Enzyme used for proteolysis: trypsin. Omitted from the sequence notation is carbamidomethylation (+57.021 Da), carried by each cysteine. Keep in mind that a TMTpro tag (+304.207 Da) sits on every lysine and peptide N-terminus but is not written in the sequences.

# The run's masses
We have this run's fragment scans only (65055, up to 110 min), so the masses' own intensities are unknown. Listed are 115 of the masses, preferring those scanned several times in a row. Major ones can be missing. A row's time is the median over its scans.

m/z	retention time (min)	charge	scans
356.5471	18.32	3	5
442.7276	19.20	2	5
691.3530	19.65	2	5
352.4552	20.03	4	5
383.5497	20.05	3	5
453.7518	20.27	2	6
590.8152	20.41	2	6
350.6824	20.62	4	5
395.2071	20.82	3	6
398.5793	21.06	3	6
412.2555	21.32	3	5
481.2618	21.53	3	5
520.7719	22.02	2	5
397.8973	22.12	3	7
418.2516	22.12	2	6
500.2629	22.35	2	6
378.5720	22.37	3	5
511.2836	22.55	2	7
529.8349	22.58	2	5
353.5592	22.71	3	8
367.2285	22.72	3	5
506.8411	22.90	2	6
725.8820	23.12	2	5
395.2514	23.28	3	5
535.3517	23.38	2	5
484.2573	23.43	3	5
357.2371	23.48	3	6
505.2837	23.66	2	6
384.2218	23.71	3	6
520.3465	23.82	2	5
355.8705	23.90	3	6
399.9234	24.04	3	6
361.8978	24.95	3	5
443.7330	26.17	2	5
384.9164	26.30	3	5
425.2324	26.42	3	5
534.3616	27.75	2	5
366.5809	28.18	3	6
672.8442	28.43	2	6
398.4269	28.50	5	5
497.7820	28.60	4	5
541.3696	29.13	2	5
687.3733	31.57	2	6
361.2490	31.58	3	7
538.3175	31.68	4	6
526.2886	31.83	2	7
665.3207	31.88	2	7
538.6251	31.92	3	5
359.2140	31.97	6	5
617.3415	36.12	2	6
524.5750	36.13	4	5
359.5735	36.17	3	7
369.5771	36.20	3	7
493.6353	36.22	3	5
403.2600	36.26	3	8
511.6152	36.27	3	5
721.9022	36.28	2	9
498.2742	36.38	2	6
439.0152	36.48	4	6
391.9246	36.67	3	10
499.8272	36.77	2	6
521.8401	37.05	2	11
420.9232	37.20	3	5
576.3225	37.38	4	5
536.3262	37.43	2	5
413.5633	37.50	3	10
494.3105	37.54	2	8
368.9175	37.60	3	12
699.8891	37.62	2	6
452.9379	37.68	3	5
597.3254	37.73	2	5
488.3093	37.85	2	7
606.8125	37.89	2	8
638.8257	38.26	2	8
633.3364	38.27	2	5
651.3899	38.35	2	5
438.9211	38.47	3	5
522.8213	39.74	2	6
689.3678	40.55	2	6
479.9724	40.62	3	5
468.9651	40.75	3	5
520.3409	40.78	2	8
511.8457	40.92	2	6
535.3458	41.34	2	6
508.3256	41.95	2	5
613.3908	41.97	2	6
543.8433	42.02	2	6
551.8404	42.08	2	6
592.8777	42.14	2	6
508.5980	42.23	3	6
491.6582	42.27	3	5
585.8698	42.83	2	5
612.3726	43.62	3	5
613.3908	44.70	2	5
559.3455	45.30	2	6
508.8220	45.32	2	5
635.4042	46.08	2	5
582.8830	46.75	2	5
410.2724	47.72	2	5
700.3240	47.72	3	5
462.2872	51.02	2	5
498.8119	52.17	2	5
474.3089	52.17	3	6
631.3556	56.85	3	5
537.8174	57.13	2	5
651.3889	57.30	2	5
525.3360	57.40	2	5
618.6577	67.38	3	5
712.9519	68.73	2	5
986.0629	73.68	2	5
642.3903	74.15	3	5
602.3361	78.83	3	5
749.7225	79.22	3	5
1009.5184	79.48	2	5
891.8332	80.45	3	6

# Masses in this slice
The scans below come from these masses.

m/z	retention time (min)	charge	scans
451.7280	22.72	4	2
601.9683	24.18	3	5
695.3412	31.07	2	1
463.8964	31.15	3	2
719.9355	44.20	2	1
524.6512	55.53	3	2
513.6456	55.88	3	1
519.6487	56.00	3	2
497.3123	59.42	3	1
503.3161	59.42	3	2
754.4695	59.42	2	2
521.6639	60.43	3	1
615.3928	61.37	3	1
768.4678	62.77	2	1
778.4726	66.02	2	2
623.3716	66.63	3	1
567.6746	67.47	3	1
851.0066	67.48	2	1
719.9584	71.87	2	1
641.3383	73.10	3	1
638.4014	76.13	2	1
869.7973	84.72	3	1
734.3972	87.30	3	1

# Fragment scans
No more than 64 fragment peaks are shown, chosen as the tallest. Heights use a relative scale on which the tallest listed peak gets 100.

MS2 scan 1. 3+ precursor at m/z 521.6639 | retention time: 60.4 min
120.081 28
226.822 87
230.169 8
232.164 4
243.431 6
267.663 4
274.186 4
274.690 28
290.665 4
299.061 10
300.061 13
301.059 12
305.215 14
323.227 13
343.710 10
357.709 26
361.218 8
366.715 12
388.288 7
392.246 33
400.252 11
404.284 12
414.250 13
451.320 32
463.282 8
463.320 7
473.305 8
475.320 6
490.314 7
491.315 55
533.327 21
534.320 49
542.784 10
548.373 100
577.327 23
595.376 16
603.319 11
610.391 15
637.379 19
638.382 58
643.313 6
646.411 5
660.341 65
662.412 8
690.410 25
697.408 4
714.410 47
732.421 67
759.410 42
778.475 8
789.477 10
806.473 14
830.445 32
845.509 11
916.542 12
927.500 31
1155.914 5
Explained peaks: y2++ at 274.690; tag ion at 305.215; b1 at 392.246; y1 at 451.320; b2 at 463.282; b3 at 534.320; y2 at 548.373; b5-H2O at 714.410; b5 at 732.421; b6 at 845.509; b7 at 916.542
Proposed sequence: SAAPTIAVPK (confidence 0.99)
Probable co-eluting peptide: SVFPAVGNQSVR [z=3] - y2 at 274.186; y3 at 361.218; b2 at 491.315; y5 at 603.319; b3 at 638.382; y6 at 660.341; y7 at 759.410; b5 at 806.473; y8 at 830.445; y9 at 927.500

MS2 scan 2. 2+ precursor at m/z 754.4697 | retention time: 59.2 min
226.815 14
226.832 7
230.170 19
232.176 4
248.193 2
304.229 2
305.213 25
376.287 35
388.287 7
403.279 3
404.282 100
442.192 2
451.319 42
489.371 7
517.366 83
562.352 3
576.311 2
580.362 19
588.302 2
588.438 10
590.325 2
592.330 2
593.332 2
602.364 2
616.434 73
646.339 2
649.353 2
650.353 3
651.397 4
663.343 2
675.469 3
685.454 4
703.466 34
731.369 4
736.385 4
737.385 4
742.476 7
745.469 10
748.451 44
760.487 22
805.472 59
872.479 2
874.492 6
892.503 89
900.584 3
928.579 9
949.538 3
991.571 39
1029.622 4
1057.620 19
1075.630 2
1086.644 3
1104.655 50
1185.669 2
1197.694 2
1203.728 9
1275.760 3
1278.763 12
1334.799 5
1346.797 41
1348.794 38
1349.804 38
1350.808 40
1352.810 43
Explained peaks: tag ion at 305.213; a1 at 376.287; b1 at 404.282; y1 at 451.319; a2 at 489.371; b2 at 517.366; y2-H2O at 562.352; y2 at 580.362; a3 at 588.438; b3 at 616.434; y3 at 651.397; a4 at 675.469; b4-H2O at 685.454; b4 at 703.466; b5-H2O at 742.476; prec-H2O++ at 745.469; y4 at 748.451; b5 at 760.487; y5 at 805.472; y6-H2O at 874.492; y6 at 892.503; a7 at 900.584; b7 at 928.579; y7 at 991.571; a8 at 1029.622; b8 at 1057.620; y8-H2O at 1086.644; y8 at 1104.655
Proposed sequence: VLVSGPAEK (confidence 0.99)

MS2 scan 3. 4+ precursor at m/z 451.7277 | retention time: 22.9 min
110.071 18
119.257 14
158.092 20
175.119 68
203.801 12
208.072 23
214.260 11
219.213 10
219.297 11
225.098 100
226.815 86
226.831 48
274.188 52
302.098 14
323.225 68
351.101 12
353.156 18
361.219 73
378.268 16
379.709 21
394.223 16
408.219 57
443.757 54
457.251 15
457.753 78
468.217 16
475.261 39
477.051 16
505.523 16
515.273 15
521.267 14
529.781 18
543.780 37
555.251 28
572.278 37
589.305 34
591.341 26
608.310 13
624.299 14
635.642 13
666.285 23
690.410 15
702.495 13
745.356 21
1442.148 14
Explained peaks: imm. H at 110.071; y1-NH3 at 158.092; y1 at 175.119; y2 at 274.188; int N(+0.98)GE at 302.098; y3 at 361.219; b4++ at 379.709; b5++ at 408.219; y4-H2O at 457.251; b6++ at 457.753; y4 at 475.261; b8++ at 543.780; y5-NH3 at 572.278; y5 at 589.305
Proposed sequence: SHQTGVN(+0.98)GENNSVR (confidence 0.95)

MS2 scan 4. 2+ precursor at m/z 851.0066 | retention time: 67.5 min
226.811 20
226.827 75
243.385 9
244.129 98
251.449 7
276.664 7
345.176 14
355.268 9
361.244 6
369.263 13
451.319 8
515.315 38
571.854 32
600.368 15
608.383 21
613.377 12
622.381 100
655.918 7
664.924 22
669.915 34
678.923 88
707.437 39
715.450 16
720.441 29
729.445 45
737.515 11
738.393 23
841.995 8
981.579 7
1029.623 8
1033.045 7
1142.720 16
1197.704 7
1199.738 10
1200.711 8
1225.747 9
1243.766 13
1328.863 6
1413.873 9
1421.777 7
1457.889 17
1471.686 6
Explained peaks: y2 at 244.129; y3 at 345.176; b4++ at 571.854; b5-H2O++ at 613.377; b5++ at 622.381; b6-H2O++ at 669.915; b6++ at 678.923; b7-H2O++ at 720.441; b7++ at 729.445; b1 at 737.515; prec-H2O++ at 841.995; b3 at 1029.623; b4 at 1142.720; b5-H2O at 1225.747; b5 at 1243.766; b7 at 1457.889
Proposed sequence: KYELTLTPQ (confidence 0.99)

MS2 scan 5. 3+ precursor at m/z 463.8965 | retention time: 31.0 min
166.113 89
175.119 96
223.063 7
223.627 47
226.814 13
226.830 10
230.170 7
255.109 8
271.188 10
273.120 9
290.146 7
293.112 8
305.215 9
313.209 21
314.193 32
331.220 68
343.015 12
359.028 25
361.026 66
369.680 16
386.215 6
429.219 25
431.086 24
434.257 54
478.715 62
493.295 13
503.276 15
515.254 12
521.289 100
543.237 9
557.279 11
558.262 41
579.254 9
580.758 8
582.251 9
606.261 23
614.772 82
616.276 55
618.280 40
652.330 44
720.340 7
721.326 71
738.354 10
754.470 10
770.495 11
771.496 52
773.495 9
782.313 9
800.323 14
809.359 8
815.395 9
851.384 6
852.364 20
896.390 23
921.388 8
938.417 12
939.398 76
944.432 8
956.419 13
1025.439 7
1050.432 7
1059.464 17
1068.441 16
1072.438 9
Explained peaks: y2++ at 166.113; y1 at 175.119; y3++ at 223.627; int YE at 293.112; tag ion at 305.215; y2-H2O at 313.209; y2-NH3 at 314.193; y2 at 331.220; y5++ at 369.680; y3-NH3 at 429.219; b1 at 434.257; y7++ at 478.715; a2 at 493.295; b2-H2O at 503.276; b2 at 521.289; y4-H2O at 557.279; y4-NH3 at 558.262; b3 at 652.330; y5-H2O at 720.340; y5-NH3 at 721.326; y5 at 738.354; b4 at 815.395; y6-H2O at 851.384; y6-NH3 at 852.364; y7-H2O at 938.417; y7-NH3 at 939.398; b5 at 944.432; y7 at 956.419; b6 at 1059.464
Proposed sequence: ESMYEDRR (confidence 0.99)

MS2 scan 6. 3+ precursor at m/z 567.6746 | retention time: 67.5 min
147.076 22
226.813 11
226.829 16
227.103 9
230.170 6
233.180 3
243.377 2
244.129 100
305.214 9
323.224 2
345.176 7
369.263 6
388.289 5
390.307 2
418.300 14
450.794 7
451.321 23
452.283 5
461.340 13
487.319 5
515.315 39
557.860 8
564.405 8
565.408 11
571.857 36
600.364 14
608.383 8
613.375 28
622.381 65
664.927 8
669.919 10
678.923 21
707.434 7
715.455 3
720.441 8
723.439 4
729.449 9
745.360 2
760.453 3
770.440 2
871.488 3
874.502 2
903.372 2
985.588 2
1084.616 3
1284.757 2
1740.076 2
Same neutral mass as scan 4, in a different charge state and at about the same time. The peaks in common include scan 4's b4++, b5++, b6++, b7++, y2 and y3.
Explained peaks: y1 at 147.076; y2-NH3 at 227.103; y2 at 244.129; tag ion at 305.214; y3 at 345.176; b1++ at 369.263; b2++ at 450.794; b3++ at 515.315; b4++ at 571.857; b5-H2O++ at 613.375; b5++ at 622.381; b6-H2O++ at 669.919; b6++ at 678.923; b7-H2O++ at 720.441; b7++ at 729.449
Proposed sequence: KYELTLTPQ (confidence 0.99)

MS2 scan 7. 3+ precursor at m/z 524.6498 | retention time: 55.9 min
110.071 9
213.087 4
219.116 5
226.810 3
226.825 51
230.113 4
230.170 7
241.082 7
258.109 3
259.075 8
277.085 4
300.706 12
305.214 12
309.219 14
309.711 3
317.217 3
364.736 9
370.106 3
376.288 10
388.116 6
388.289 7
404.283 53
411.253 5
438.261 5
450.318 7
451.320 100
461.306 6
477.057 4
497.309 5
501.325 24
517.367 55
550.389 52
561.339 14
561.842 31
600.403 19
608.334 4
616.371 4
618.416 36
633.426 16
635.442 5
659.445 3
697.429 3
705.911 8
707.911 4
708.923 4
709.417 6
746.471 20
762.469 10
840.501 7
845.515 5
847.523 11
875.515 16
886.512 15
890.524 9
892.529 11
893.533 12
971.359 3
Explained peaks: int TQ at 230.113; int QE at 258.109; int EM(+15.99)-H2O at 259.075; int EM(+15.99) at 277.085; tag ion at 305.214; a1 at 376.288; b1 at 404.283; y1 at 451.320; b2 at 517.367; y2 at 550.389; b3-H2O at 600.403; b3 at 618.416; y3-CH4SO at 633.426; y3 at 697.429; b4 at 746.471; y4-CH4SO at 762.469; a5 at 847.523; b5 at 875.515; y5-CH4SO at 890.524
Proposed sequence: VLTQEM(+15.99)VK (confidence 0.99)

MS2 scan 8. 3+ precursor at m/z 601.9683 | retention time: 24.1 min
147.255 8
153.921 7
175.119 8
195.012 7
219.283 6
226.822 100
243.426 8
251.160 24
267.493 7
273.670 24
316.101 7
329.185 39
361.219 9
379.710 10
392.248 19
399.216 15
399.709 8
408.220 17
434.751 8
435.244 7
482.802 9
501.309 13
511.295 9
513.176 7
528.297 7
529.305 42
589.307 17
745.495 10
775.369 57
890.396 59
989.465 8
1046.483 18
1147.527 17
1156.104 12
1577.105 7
Same neutral mass as scan 3, at another charge. Shared peaks include that scan's b4++, b5++, y1, y3 and y5.
Explained peaks: y1 at 175.119; b3++ at 329.185; y3 at 361.219; b4++ at 379.710; b1 at 392.248; b5-H2O++ at 399.216; b5-NH3++ at 399.709; b5++ at 408.220; a2 at 501.309; b2-H2O at 511.295; b2 at 529.305; y5 at 589.307; y7 at 775.369; y8 at 890.396; y9 at 989.465; y10 at 1046.483; y11 at 1147.527
Proposed sequence: SHQTGVN(+0.98)GENNSVR (confidence 0.99)

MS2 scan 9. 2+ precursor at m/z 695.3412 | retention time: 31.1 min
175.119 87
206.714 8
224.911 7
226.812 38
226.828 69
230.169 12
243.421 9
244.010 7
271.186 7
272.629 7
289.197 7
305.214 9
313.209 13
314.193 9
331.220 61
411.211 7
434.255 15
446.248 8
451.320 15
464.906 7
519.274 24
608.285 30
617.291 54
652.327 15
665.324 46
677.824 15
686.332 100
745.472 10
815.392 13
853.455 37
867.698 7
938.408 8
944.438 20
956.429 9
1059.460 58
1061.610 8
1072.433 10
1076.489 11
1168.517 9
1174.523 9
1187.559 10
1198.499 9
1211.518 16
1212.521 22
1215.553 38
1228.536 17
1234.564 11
Same neutral mass as scan 5, in a different charge state and at about the same time. Shared peaks include that scan's b1, b3, b4, b5, b6, y1, y2 and y7.
Explained peaks: y1 at 175.119; tag ion at 305.214; y2-H2O at 313.209; y2-NH3 at 314.193; y2 at 331.220; b1 at 434.255; y3 at 446.248; b7++ at 608.285; b3 at 652.327; prec-H2O++ at 686.332; b4 at 815.392; y7-H2O at 938.408; b5 at 944.438; y7 at 956.429; b6 at 1059.460; a7 at 1187.559; b7 at 1215.553
Proposed sequence: ESMYEDRR (confidence 0.99)

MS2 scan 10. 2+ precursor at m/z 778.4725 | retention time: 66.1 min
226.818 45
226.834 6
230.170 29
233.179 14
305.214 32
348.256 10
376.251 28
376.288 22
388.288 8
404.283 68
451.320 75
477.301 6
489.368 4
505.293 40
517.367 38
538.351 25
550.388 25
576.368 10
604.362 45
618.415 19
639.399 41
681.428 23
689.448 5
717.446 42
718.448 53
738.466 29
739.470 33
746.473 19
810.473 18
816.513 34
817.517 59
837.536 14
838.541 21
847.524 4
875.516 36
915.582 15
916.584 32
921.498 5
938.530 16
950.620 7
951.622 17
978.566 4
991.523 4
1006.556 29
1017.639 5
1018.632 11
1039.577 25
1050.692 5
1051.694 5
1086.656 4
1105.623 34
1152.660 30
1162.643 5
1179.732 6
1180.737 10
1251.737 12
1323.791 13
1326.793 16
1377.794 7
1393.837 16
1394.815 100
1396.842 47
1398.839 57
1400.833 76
Relative to scan 7, this peptide measures about 16.00 Da lighter. Shared peaks include scan 7's b1, b2, b3, b4, b5, y1 and y2. Shifted by that mass: that scan's y3 to 681.428.
Explained peaks: tag ion at 305.214; a1 at 376.288; b1 at 404.283; y1 at 451.320; a2 at 489.368; b2 at 517.367; y2 at 550.388; b3 at 618.415; y3 at 681.428; b4 at 746.473; y4 at 810.473; a5 at 847.524; b5 at 875.516; y5-NH3 at 921.498; y5 at 938.530; a6 at 978.566; b6 at 1006.556; y6 at 1039.577; b7 at 1105.623; y7 at 1152.660
Proposed sequence: VLTQEMVK (confidence 0.99)
Probable co-eluting peptide: AEVLVVTSK [z=2] - b2 at 505.293; y2 at 538.351; b3 at 604.362; y3 at 639.399; b4 at 717.446; y4 at 738.466; b5 at 816.513; y5 at 837.536; b6 at 915.582; y6 at 950.620

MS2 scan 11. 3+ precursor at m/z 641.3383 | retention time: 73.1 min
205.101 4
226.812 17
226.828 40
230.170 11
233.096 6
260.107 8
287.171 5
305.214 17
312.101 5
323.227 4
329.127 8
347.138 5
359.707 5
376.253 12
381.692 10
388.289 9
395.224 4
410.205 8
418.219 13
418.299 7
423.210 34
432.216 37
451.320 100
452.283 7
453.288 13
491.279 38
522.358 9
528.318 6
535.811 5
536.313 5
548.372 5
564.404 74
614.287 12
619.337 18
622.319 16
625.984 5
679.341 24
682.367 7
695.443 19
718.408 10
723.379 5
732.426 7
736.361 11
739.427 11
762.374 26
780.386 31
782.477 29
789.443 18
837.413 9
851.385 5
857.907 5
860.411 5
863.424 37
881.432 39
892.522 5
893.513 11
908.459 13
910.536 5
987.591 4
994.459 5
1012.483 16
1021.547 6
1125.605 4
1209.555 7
Explained peaks: int TM-CO at 205.101; int TM at 233.096; int MQ at 260.107; tag ion at 305.214; int MQS-H2O at 329.127; int MQS at 347.138; b1 at 376.253; y1 at 451.320; b2 at 491.279; y2 at 564.404; b3 at 622.319; b4 at 679.341; y3 at 695.443; b5-H2O at 762.374; b5 at 780.386; y4 at 782.477; b6-H2O at 863.424; b6 at 881.432; y5-H2O at 892.522; y5-NH3 at 893.513; y5 at 910.536; b7-H2O at 994.459; b7 at 1012.483; y7-NH3 at 1125.605; b9-H2O at 1209.555
Proposed sequence: ADMGTTMQSMLK (confidence 0.99)

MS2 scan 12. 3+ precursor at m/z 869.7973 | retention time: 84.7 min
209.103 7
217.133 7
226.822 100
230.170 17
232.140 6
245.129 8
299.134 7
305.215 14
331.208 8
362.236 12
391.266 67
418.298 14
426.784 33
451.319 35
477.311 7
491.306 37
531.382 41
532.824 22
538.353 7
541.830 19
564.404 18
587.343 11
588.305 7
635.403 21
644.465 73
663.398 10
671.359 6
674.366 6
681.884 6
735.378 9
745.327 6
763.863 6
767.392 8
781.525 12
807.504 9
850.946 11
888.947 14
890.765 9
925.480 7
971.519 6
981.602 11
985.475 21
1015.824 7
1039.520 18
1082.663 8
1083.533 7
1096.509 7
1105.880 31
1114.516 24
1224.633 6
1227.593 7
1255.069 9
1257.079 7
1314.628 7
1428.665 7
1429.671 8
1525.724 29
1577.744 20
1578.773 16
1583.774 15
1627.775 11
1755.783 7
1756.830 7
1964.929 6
Explained peaks: int HA at 209.103; y2 at 232.140; int PNS at 299.134; tag ion at 305.215; y3 at 331.208; b4++ at 391.266; b1 at 418.298; b5++ at 426.784; b6++ at 491.306; b2 at 531.382; b7-H2O++ at 532.824; b7++ at 541.830; y5 at 588.305; b3 at 644.465; b10-H2O++ at 681.884; y6 at 735.378; b4 at 781.525; b6 at 981.602; y8 at 985.475; y9-H2O at 1096.509; y9 at 1114.516; y10 at 1227.593; y11 at 1314.628; y12 at 1428.665; y12 13C at 1429.671; y13 at 1525.724
Proposed sequence: LLIHAETPNSLESYFQEVGR (confidence 0.99)

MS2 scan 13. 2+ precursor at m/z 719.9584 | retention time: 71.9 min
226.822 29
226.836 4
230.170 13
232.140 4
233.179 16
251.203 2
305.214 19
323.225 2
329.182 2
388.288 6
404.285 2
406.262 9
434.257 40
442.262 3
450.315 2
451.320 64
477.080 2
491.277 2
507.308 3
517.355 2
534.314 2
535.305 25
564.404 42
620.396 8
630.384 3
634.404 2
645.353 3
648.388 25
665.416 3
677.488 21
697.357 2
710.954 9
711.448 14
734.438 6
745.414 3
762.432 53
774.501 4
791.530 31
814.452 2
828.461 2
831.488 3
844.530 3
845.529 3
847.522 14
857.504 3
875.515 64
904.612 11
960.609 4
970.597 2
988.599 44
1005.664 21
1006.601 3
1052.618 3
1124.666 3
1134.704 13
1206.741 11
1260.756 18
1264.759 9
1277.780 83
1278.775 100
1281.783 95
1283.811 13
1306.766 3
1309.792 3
Explained peaks: tag ion at 305.214; int TLN at 329.182; a1 at 406.262; b1 at 434.257; int TLNL at 442.262; y1 at 451.320; a2 at 507.308; b2 at 535.305; y2 at 564.404; a3 at 620.396; b3-H2O at 630.384; b3 at 648.388; y3 at 677.488; prec-H2O++ at 710.954; prec-NH3++ at 711.448; a4 at 734.438; b4 at 762.432; y4-NH3 at 774.501; y4 at 791.530; a5 at 847.522; b5-H2O at 857.504; b5 at 875.515; y5 at 904.612; a6 at 960.609; b6-H2O at 970.597; b6 at 988.599; y6 at 1005.664
Proposed sequence: ETLNLLK (confidence 0.99)

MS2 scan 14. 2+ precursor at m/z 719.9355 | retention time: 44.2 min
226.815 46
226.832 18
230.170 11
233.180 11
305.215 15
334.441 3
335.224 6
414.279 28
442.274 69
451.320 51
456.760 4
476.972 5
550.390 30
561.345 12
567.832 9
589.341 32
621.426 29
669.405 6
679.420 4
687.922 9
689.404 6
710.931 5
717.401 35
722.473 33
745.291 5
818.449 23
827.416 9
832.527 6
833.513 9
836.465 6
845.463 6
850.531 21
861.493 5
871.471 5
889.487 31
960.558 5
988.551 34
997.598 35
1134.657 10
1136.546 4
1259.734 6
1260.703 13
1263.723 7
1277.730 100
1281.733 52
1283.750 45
Explained peaks: tag ion at 305.215; a1 at 414.279; b1 at 442.274; y1 at 451.320; y2 at 550.390; a2 at 561.345; b2 at 589.341; y3 at 621.426; a3 at 689.404; prec-H2O++ at 710.931; b3 at 717.401; y4 at 722.473; b4 at 818.449; y5-H2O at 832.527; y5-NH3 at 833.513; y5 at 850.531; a5 at 861.493; b5-H2O at 871.471; b5 at 889.487; a6 at 960.558; b6 at 988.551; y6 at 997.598
Proposed sequence: HFQTAVK (confidence 0.99)

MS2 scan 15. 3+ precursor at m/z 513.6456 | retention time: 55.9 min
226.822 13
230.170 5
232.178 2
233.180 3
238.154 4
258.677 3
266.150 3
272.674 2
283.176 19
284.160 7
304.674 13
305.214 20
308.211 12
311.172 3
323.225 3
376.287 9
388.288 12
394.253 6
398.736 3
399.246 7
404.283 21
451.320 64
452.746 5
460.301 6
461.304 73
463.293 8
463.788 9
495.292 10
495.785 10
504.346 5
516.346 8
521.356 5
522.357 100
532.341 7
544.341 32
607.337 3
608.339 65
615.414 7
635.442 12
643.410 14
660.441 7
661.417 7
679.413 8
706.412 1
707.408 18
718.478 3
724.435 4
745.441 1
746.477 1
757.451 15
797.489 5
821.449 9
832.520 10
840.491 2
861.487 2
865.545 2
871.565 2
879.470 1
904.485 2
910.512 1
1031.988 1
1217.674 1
Explained peaks: tag ion at 305.214; int NT(-18.01)L at 311.172; a1 at 376.287; b1 at 404.283; y1 at 451.320; b2 at 461.304; y2-H2O at 504.346; y2 at 522.357; b3-CH4SO at 544.341; b3 at 608.339; y3 at 635.442; b4-CH4SO at 643.410; a4 at 679.413; b4 at 707.408; y4 at 718.478; b5-CH4SO at 757.451; b5 at 821.449; y5 at 832.520; b6-CH4SO at 840.491; b6 at 904.485
Proposed sequence: VGM(+15.99)VNT(-18.01)LAK (confidence 0.90)

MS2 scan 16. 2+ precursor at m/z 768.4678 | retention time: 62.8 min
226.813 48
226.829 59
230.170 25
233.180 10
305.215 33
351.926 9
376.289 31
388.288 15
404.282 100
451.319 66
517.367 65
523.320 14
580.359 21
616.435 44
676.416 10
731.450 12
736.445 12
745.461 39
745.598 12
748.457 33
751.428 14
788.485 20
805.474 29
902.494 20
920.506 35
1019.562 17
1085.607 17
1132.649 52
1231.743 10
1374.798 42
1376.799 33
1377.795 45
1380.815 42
Against scan 2, this peptide measures about 28.00 Da heavier. The peaks in common include that scan's b1, b2, b3, y1, y2, y4 and y5. Shifted by that mass: that scan's b4 to 731.450, b5 to 788.485, b8 to 1085.607, y6 to 920.506, y7 to 1019.562.
Explained peaks: tag ion at 305.215; a1 at 376.289; b1 at 404.282; y1 at 451.319; b2 at 517.367; y2 at 580.359; b3 at 616.435; b4 at 731.450; y4 at 748.457; b5 at 788.485; y5 at 805.474; y6-H2O at 902.494; y6 at 920.506; y7 at 1019.562; b8 at 1085.607; y8 at 1132.649
Proposed sequence: VLVS(+27.99)GPAEK (confidence 0.90)

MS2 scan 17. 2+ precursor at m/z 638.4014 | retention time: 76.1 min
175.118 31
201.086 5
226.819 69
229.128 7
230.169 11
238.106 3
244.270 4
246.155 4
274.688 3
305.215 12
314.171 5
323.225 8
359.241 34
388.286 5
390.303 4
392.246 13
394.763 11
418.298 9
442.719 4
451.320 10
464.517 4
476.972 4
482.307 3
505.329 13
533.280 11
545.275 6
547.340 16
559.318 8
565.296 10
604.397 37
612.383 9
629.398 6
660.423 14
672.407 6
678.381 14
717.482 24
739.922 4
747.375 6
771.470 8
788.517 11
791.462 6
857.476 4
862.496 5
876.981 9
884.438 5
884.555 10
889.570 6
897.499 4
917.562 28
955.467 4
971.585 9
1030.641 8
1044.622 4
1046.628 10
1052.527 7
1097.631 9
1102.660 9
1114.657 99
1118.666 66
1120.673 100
Explained peaks: y1 at 175.118; y2-NH3 at 229.128; y2 at 246.155; tag ion at 305.215; int IAE at 314.171; y3 at 359.241; b1 at 392.246; b2 at 505.329; y5 at 559.318; b3 at 604.397; prec-H2O++ at 629.398; y6 at 672.407; b4 at 717.482; y7 at 771.470; b5 at 788.517; y8 at 884.555; a6 at 889.570; b6 at 917.562; b7 at 1030.641
Proposed sequence: SLVIAELAR (confidence 0.99)
Probable co-eluting peptide: MELIAPAHVDNPFR [z=3] - y4 at 533.280; b2 at 565.296; b3 at 678.381; y6 at 747.375; b4 at 791.462; b5 at 862.496; y7 at 884.438; y8 at 955.467; y9 at 1052.527

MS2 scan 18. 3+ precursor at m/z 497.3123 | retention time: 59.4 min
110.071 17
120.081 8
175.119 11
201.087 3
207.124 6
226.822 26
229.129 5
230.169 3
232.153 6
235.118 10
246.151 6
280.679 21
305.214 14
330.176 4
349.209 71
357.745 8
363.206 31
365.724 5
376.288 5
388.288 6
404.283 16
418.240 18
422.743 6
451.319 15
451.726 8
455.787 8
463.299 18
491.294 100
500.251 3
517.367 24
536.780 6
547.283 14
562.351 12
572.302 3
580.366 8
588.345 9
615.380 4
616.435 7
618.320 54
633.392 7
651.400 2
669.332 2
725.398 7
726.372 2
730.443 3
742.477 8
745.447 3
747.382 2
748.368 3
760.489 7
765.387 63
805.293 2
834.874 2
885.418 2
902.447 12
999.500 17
Explained peaks: no assignments
Proposed sequence: no reliable match

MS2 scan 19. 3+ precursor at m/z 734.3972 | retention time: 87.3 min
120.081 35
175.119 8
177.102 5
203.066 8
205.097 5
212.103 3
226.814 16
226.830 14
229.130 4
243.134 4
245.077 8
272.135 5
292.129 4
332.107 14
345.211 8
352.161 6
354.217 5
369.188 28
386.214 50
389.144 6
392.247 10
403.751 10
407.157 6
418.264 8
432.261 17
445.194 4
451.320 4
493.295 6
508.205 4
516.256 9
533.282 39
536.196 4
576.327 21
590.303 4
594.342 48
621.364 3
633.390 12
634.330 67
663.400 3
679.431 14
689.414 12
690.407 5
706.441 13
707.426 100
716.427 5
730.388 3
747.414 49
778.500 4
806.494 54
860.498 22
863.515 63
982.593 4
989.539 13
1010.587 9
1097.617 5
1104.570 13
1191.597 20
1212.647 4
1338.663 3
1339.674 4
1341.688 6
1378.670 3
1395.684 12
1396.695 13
Explained peaks: imm. F at 120.081; y1 at 175.119; int GF-CO at 177.102; int SD at 203.066; int GF at 205.097; int PN at 212.103; int EL at 243.134; int DE at 245.077; y2-NH3 at 272.135; int GFS at 292.129; int SDE at 332.107; y3-NH3 at 369.188; y3 at 386.214; b1 at 392.247; int GFSD at 407.157; int SDEL at 445.194; b2 at 493.295; y4-NH3 at 516.256; y4 at 533.282; b3-H2O at 576.327; b3 at 594.342; y5 at 634.330; a4 at 679.431; b4-H2O at 689.414; b4 at 707.426; y6-NH3 at 730.388; y6 at 747.414; a5 at 778.500; b5 at 806.494; y7 at 860.498; b6 at 863.515; a7 at 982.593; y8 at 989.539; b7 at 1010.587; b8 at 1097.617; y9 at 1104.570; y10 at 1191.597; b9 at 1212.647; y11 at 1338.663; y11 13C at 1339.674; b10 at 1341.688; y12-NH3 at 1378.670; y12 at 1395.684; y12 13C at 1396.695
Proposed sequence: STTLVGFSDELITFPNR (confidence 0.99)

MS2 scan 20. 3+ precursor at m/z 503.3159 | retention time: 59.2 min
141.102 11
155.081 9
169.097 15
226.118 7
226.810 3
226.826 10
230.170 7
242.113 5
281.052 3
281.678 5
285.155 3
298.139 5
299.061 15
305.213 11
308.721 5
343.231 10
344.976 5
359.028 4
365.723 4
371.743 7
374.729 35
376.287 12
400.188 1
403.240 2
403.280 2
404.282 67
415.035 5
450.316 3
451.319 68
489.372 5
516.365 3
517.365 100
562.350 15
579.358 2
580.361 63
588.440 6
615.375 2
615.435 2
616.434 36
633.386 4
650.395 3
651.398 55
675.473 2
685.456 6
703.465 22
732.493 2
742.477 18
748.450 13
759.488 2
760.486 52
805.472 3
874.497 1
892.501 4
The same neutral mass as scan 2, at another charge and at about the same time. The peaks in common include scan 2's b4, b5, y1, y2, y3, y4, y5 and y6.
Explained peaks: int PA-CO at 141.102; int GP at 155.081; int PA at 169.097; int GPA at 226.118; int SGP at 242.113; y2-H2O++ at 281.678; int PAE at 298.139; tag ion at 305.213; y4-H2O++ at 365.723; y4++ at 374.729; a1 at 376.287; y5++ at 403.240; b1 at 404.282; y1 at 451.319; a2 at 489.372; b2 at 517.365; y2-H2O at 562.350; y2 at 580.361; a3 at 588.440; b3 at 616.434; y3-H2O at 633.386; y3 at 651.398; a4 at 675.473; b4-H2O at 685.456; b4 at 703.465; a5 at 732.493; b5-H2O at 742.477; y4 at 748.450; b5 at 760.486; y5 at 805.472; y6-H2O at 874.497; y6 at 892.501
Proposed sequence: VLVSGPAEK (confidence 0.99)

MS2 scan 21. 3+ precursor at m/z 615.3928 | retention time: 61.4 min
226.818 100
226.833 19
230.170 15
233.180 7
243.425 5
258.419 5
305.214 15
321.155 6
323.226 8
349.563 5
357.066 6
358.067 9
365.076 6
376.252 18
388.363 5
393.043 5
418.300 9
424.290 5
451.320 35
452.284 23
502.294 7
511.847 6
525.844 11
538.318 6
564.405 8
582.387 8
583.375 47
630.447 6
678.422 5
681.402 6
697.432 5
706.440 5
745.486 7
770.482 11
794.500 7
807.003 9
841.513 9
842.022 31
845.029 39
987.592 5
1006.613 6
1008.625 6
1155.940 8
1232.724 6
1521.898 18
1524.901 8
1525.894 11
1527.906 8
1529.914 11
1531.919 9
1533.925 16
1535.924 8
Explained peaks: tag ion at 305.214; b1 at 376.252; y1 at 451.320; b4++ at 525.844; b5++ at 582.387; y6++ at 678.422; b7++ at 697.432; y4 at 794.500
Proposed sequence: ALKEITEK (confidence 0.90)

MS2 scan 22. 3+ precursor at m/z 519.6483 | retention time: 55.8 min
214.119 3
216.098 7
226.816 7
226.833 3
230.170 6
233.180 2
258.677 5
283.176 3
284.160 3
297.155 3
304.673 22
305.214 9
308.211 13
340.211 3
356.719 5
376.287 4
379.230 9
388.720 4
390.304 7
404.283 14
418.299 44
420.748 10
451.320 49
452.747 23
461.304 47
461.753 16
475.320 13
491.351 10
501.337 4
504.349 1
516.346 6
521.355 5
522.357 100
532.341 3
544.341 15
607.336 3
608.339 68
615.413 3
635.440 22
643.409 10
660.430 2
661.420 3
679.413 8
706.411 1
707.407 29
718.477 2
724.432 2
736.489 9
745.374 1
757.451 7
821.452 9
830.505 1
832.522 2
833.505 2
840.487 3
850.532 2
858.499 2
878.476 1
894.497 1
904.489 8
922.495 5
Against scan 15, the neutral mass is about 18.01 Da heavier. The peaks in common include that scan's b1, b2, b3, b4, b5, y1, y2 and y3. Shifted by that mass: scan 15's b6 to 922.495, y4 to 736.489, y5 to 850.532.
Explained peaks: int VN at 214.119; int NT at 216.098; tag ion at 305.214; a1 at 376.287; b1 at 404.283; y1 at 451.320; b2 at 461.304; y2-H2O at 504.349; y2 at 522.357; b3-CH4SO at 544.341; b3 at 608.339; y3 at 635.440; b4-CH4SO at 643.409; a4 at 679.413; b4 at 707.407; y4-H2O at 718.477; y4 at 736.489; b5-CH4SO at 757.451; b5 at 821.452; y5-H2O at 832.522; y5-NH3 at 833.505; y5 at 850.532; b6-CH4SO at 858.499; b6-H2O at 904.489; b6 at 922.495
Proposed sequence: VGM(+15.99)VNTLAK (confidence 0.99)

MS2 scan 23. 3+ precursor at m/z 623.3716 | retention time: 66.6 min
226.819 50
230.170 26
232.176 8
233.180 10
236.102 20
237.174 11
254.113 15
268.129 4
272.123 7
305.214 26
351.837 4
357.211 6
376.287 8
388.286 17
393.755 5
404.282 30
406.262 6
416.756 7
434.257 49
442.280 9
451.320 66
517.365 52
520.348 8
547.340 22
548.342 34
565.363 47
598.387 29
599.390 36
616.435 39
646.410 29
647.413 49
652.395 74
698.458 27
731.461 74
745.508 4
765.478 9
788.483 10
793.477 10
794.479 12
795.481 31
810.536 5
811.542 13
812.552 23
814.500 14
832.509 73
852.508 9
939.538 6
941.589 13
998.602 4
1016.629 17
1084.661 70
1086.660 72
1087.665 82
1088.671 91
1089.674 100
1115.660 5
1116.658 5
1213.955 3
Explained peaks: int PSS-H2O at 254.113; int PSS at 272.123; tag ion at 305.214; a1 at 376.287; b1 at 404.282; y1 at 451.320; b2 at 517.365; y2 at 565.363; b3 at 616.435; y3 at 652.395; b4 at 731.461; y4 at 765.478; b5-H2O at 814.500; b5 at 832.509; y5 at 852.508; y6 at 939.538
Proposed sequence: VLVDTPSSLSNK (confidence 0.99)

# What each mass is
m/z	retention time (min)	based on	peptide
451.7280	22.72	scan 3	SHQTGVN(+0.98)GENNSVR
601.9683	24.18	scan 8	SHQTGVN(+0.98)GENNSVR
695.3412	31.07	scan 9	ESMYEDRR
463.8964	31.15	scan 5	ESMYEDRR
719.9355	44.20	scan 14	HFQTAVK
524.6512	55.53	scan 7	VLTQEM(+15.99)VK
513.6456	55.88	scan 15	VGM(+15.99)VNT(-18.01)LAK
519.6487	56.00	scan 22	VGM(+15.99)VNTLAK
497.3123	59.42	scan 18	unknown
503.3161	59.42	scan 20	VLVSGPAEK
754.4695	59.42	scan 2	VLVSGPAEK
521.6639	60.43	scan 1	SAAPTIAVPK
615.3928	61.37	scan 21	ALKEITEK
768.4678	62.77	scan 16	VLVS(+27.99)GPAEK
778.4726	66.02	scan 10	VLTQEMVK
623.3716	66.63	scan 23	VLVDTPSSLSNK
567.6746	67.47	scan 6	KYELTLTPQ
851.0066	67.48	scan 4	KYELTLTPQ
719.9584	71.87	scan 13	ETLNLLK
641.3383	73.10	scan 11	ADMGTTMQSMLK
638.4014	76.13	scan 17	SLVIAELAR
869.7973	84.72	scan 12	LLIHAETPNSLESYFQEVGR
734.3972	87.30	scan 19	STTLVGFSDELITFPNR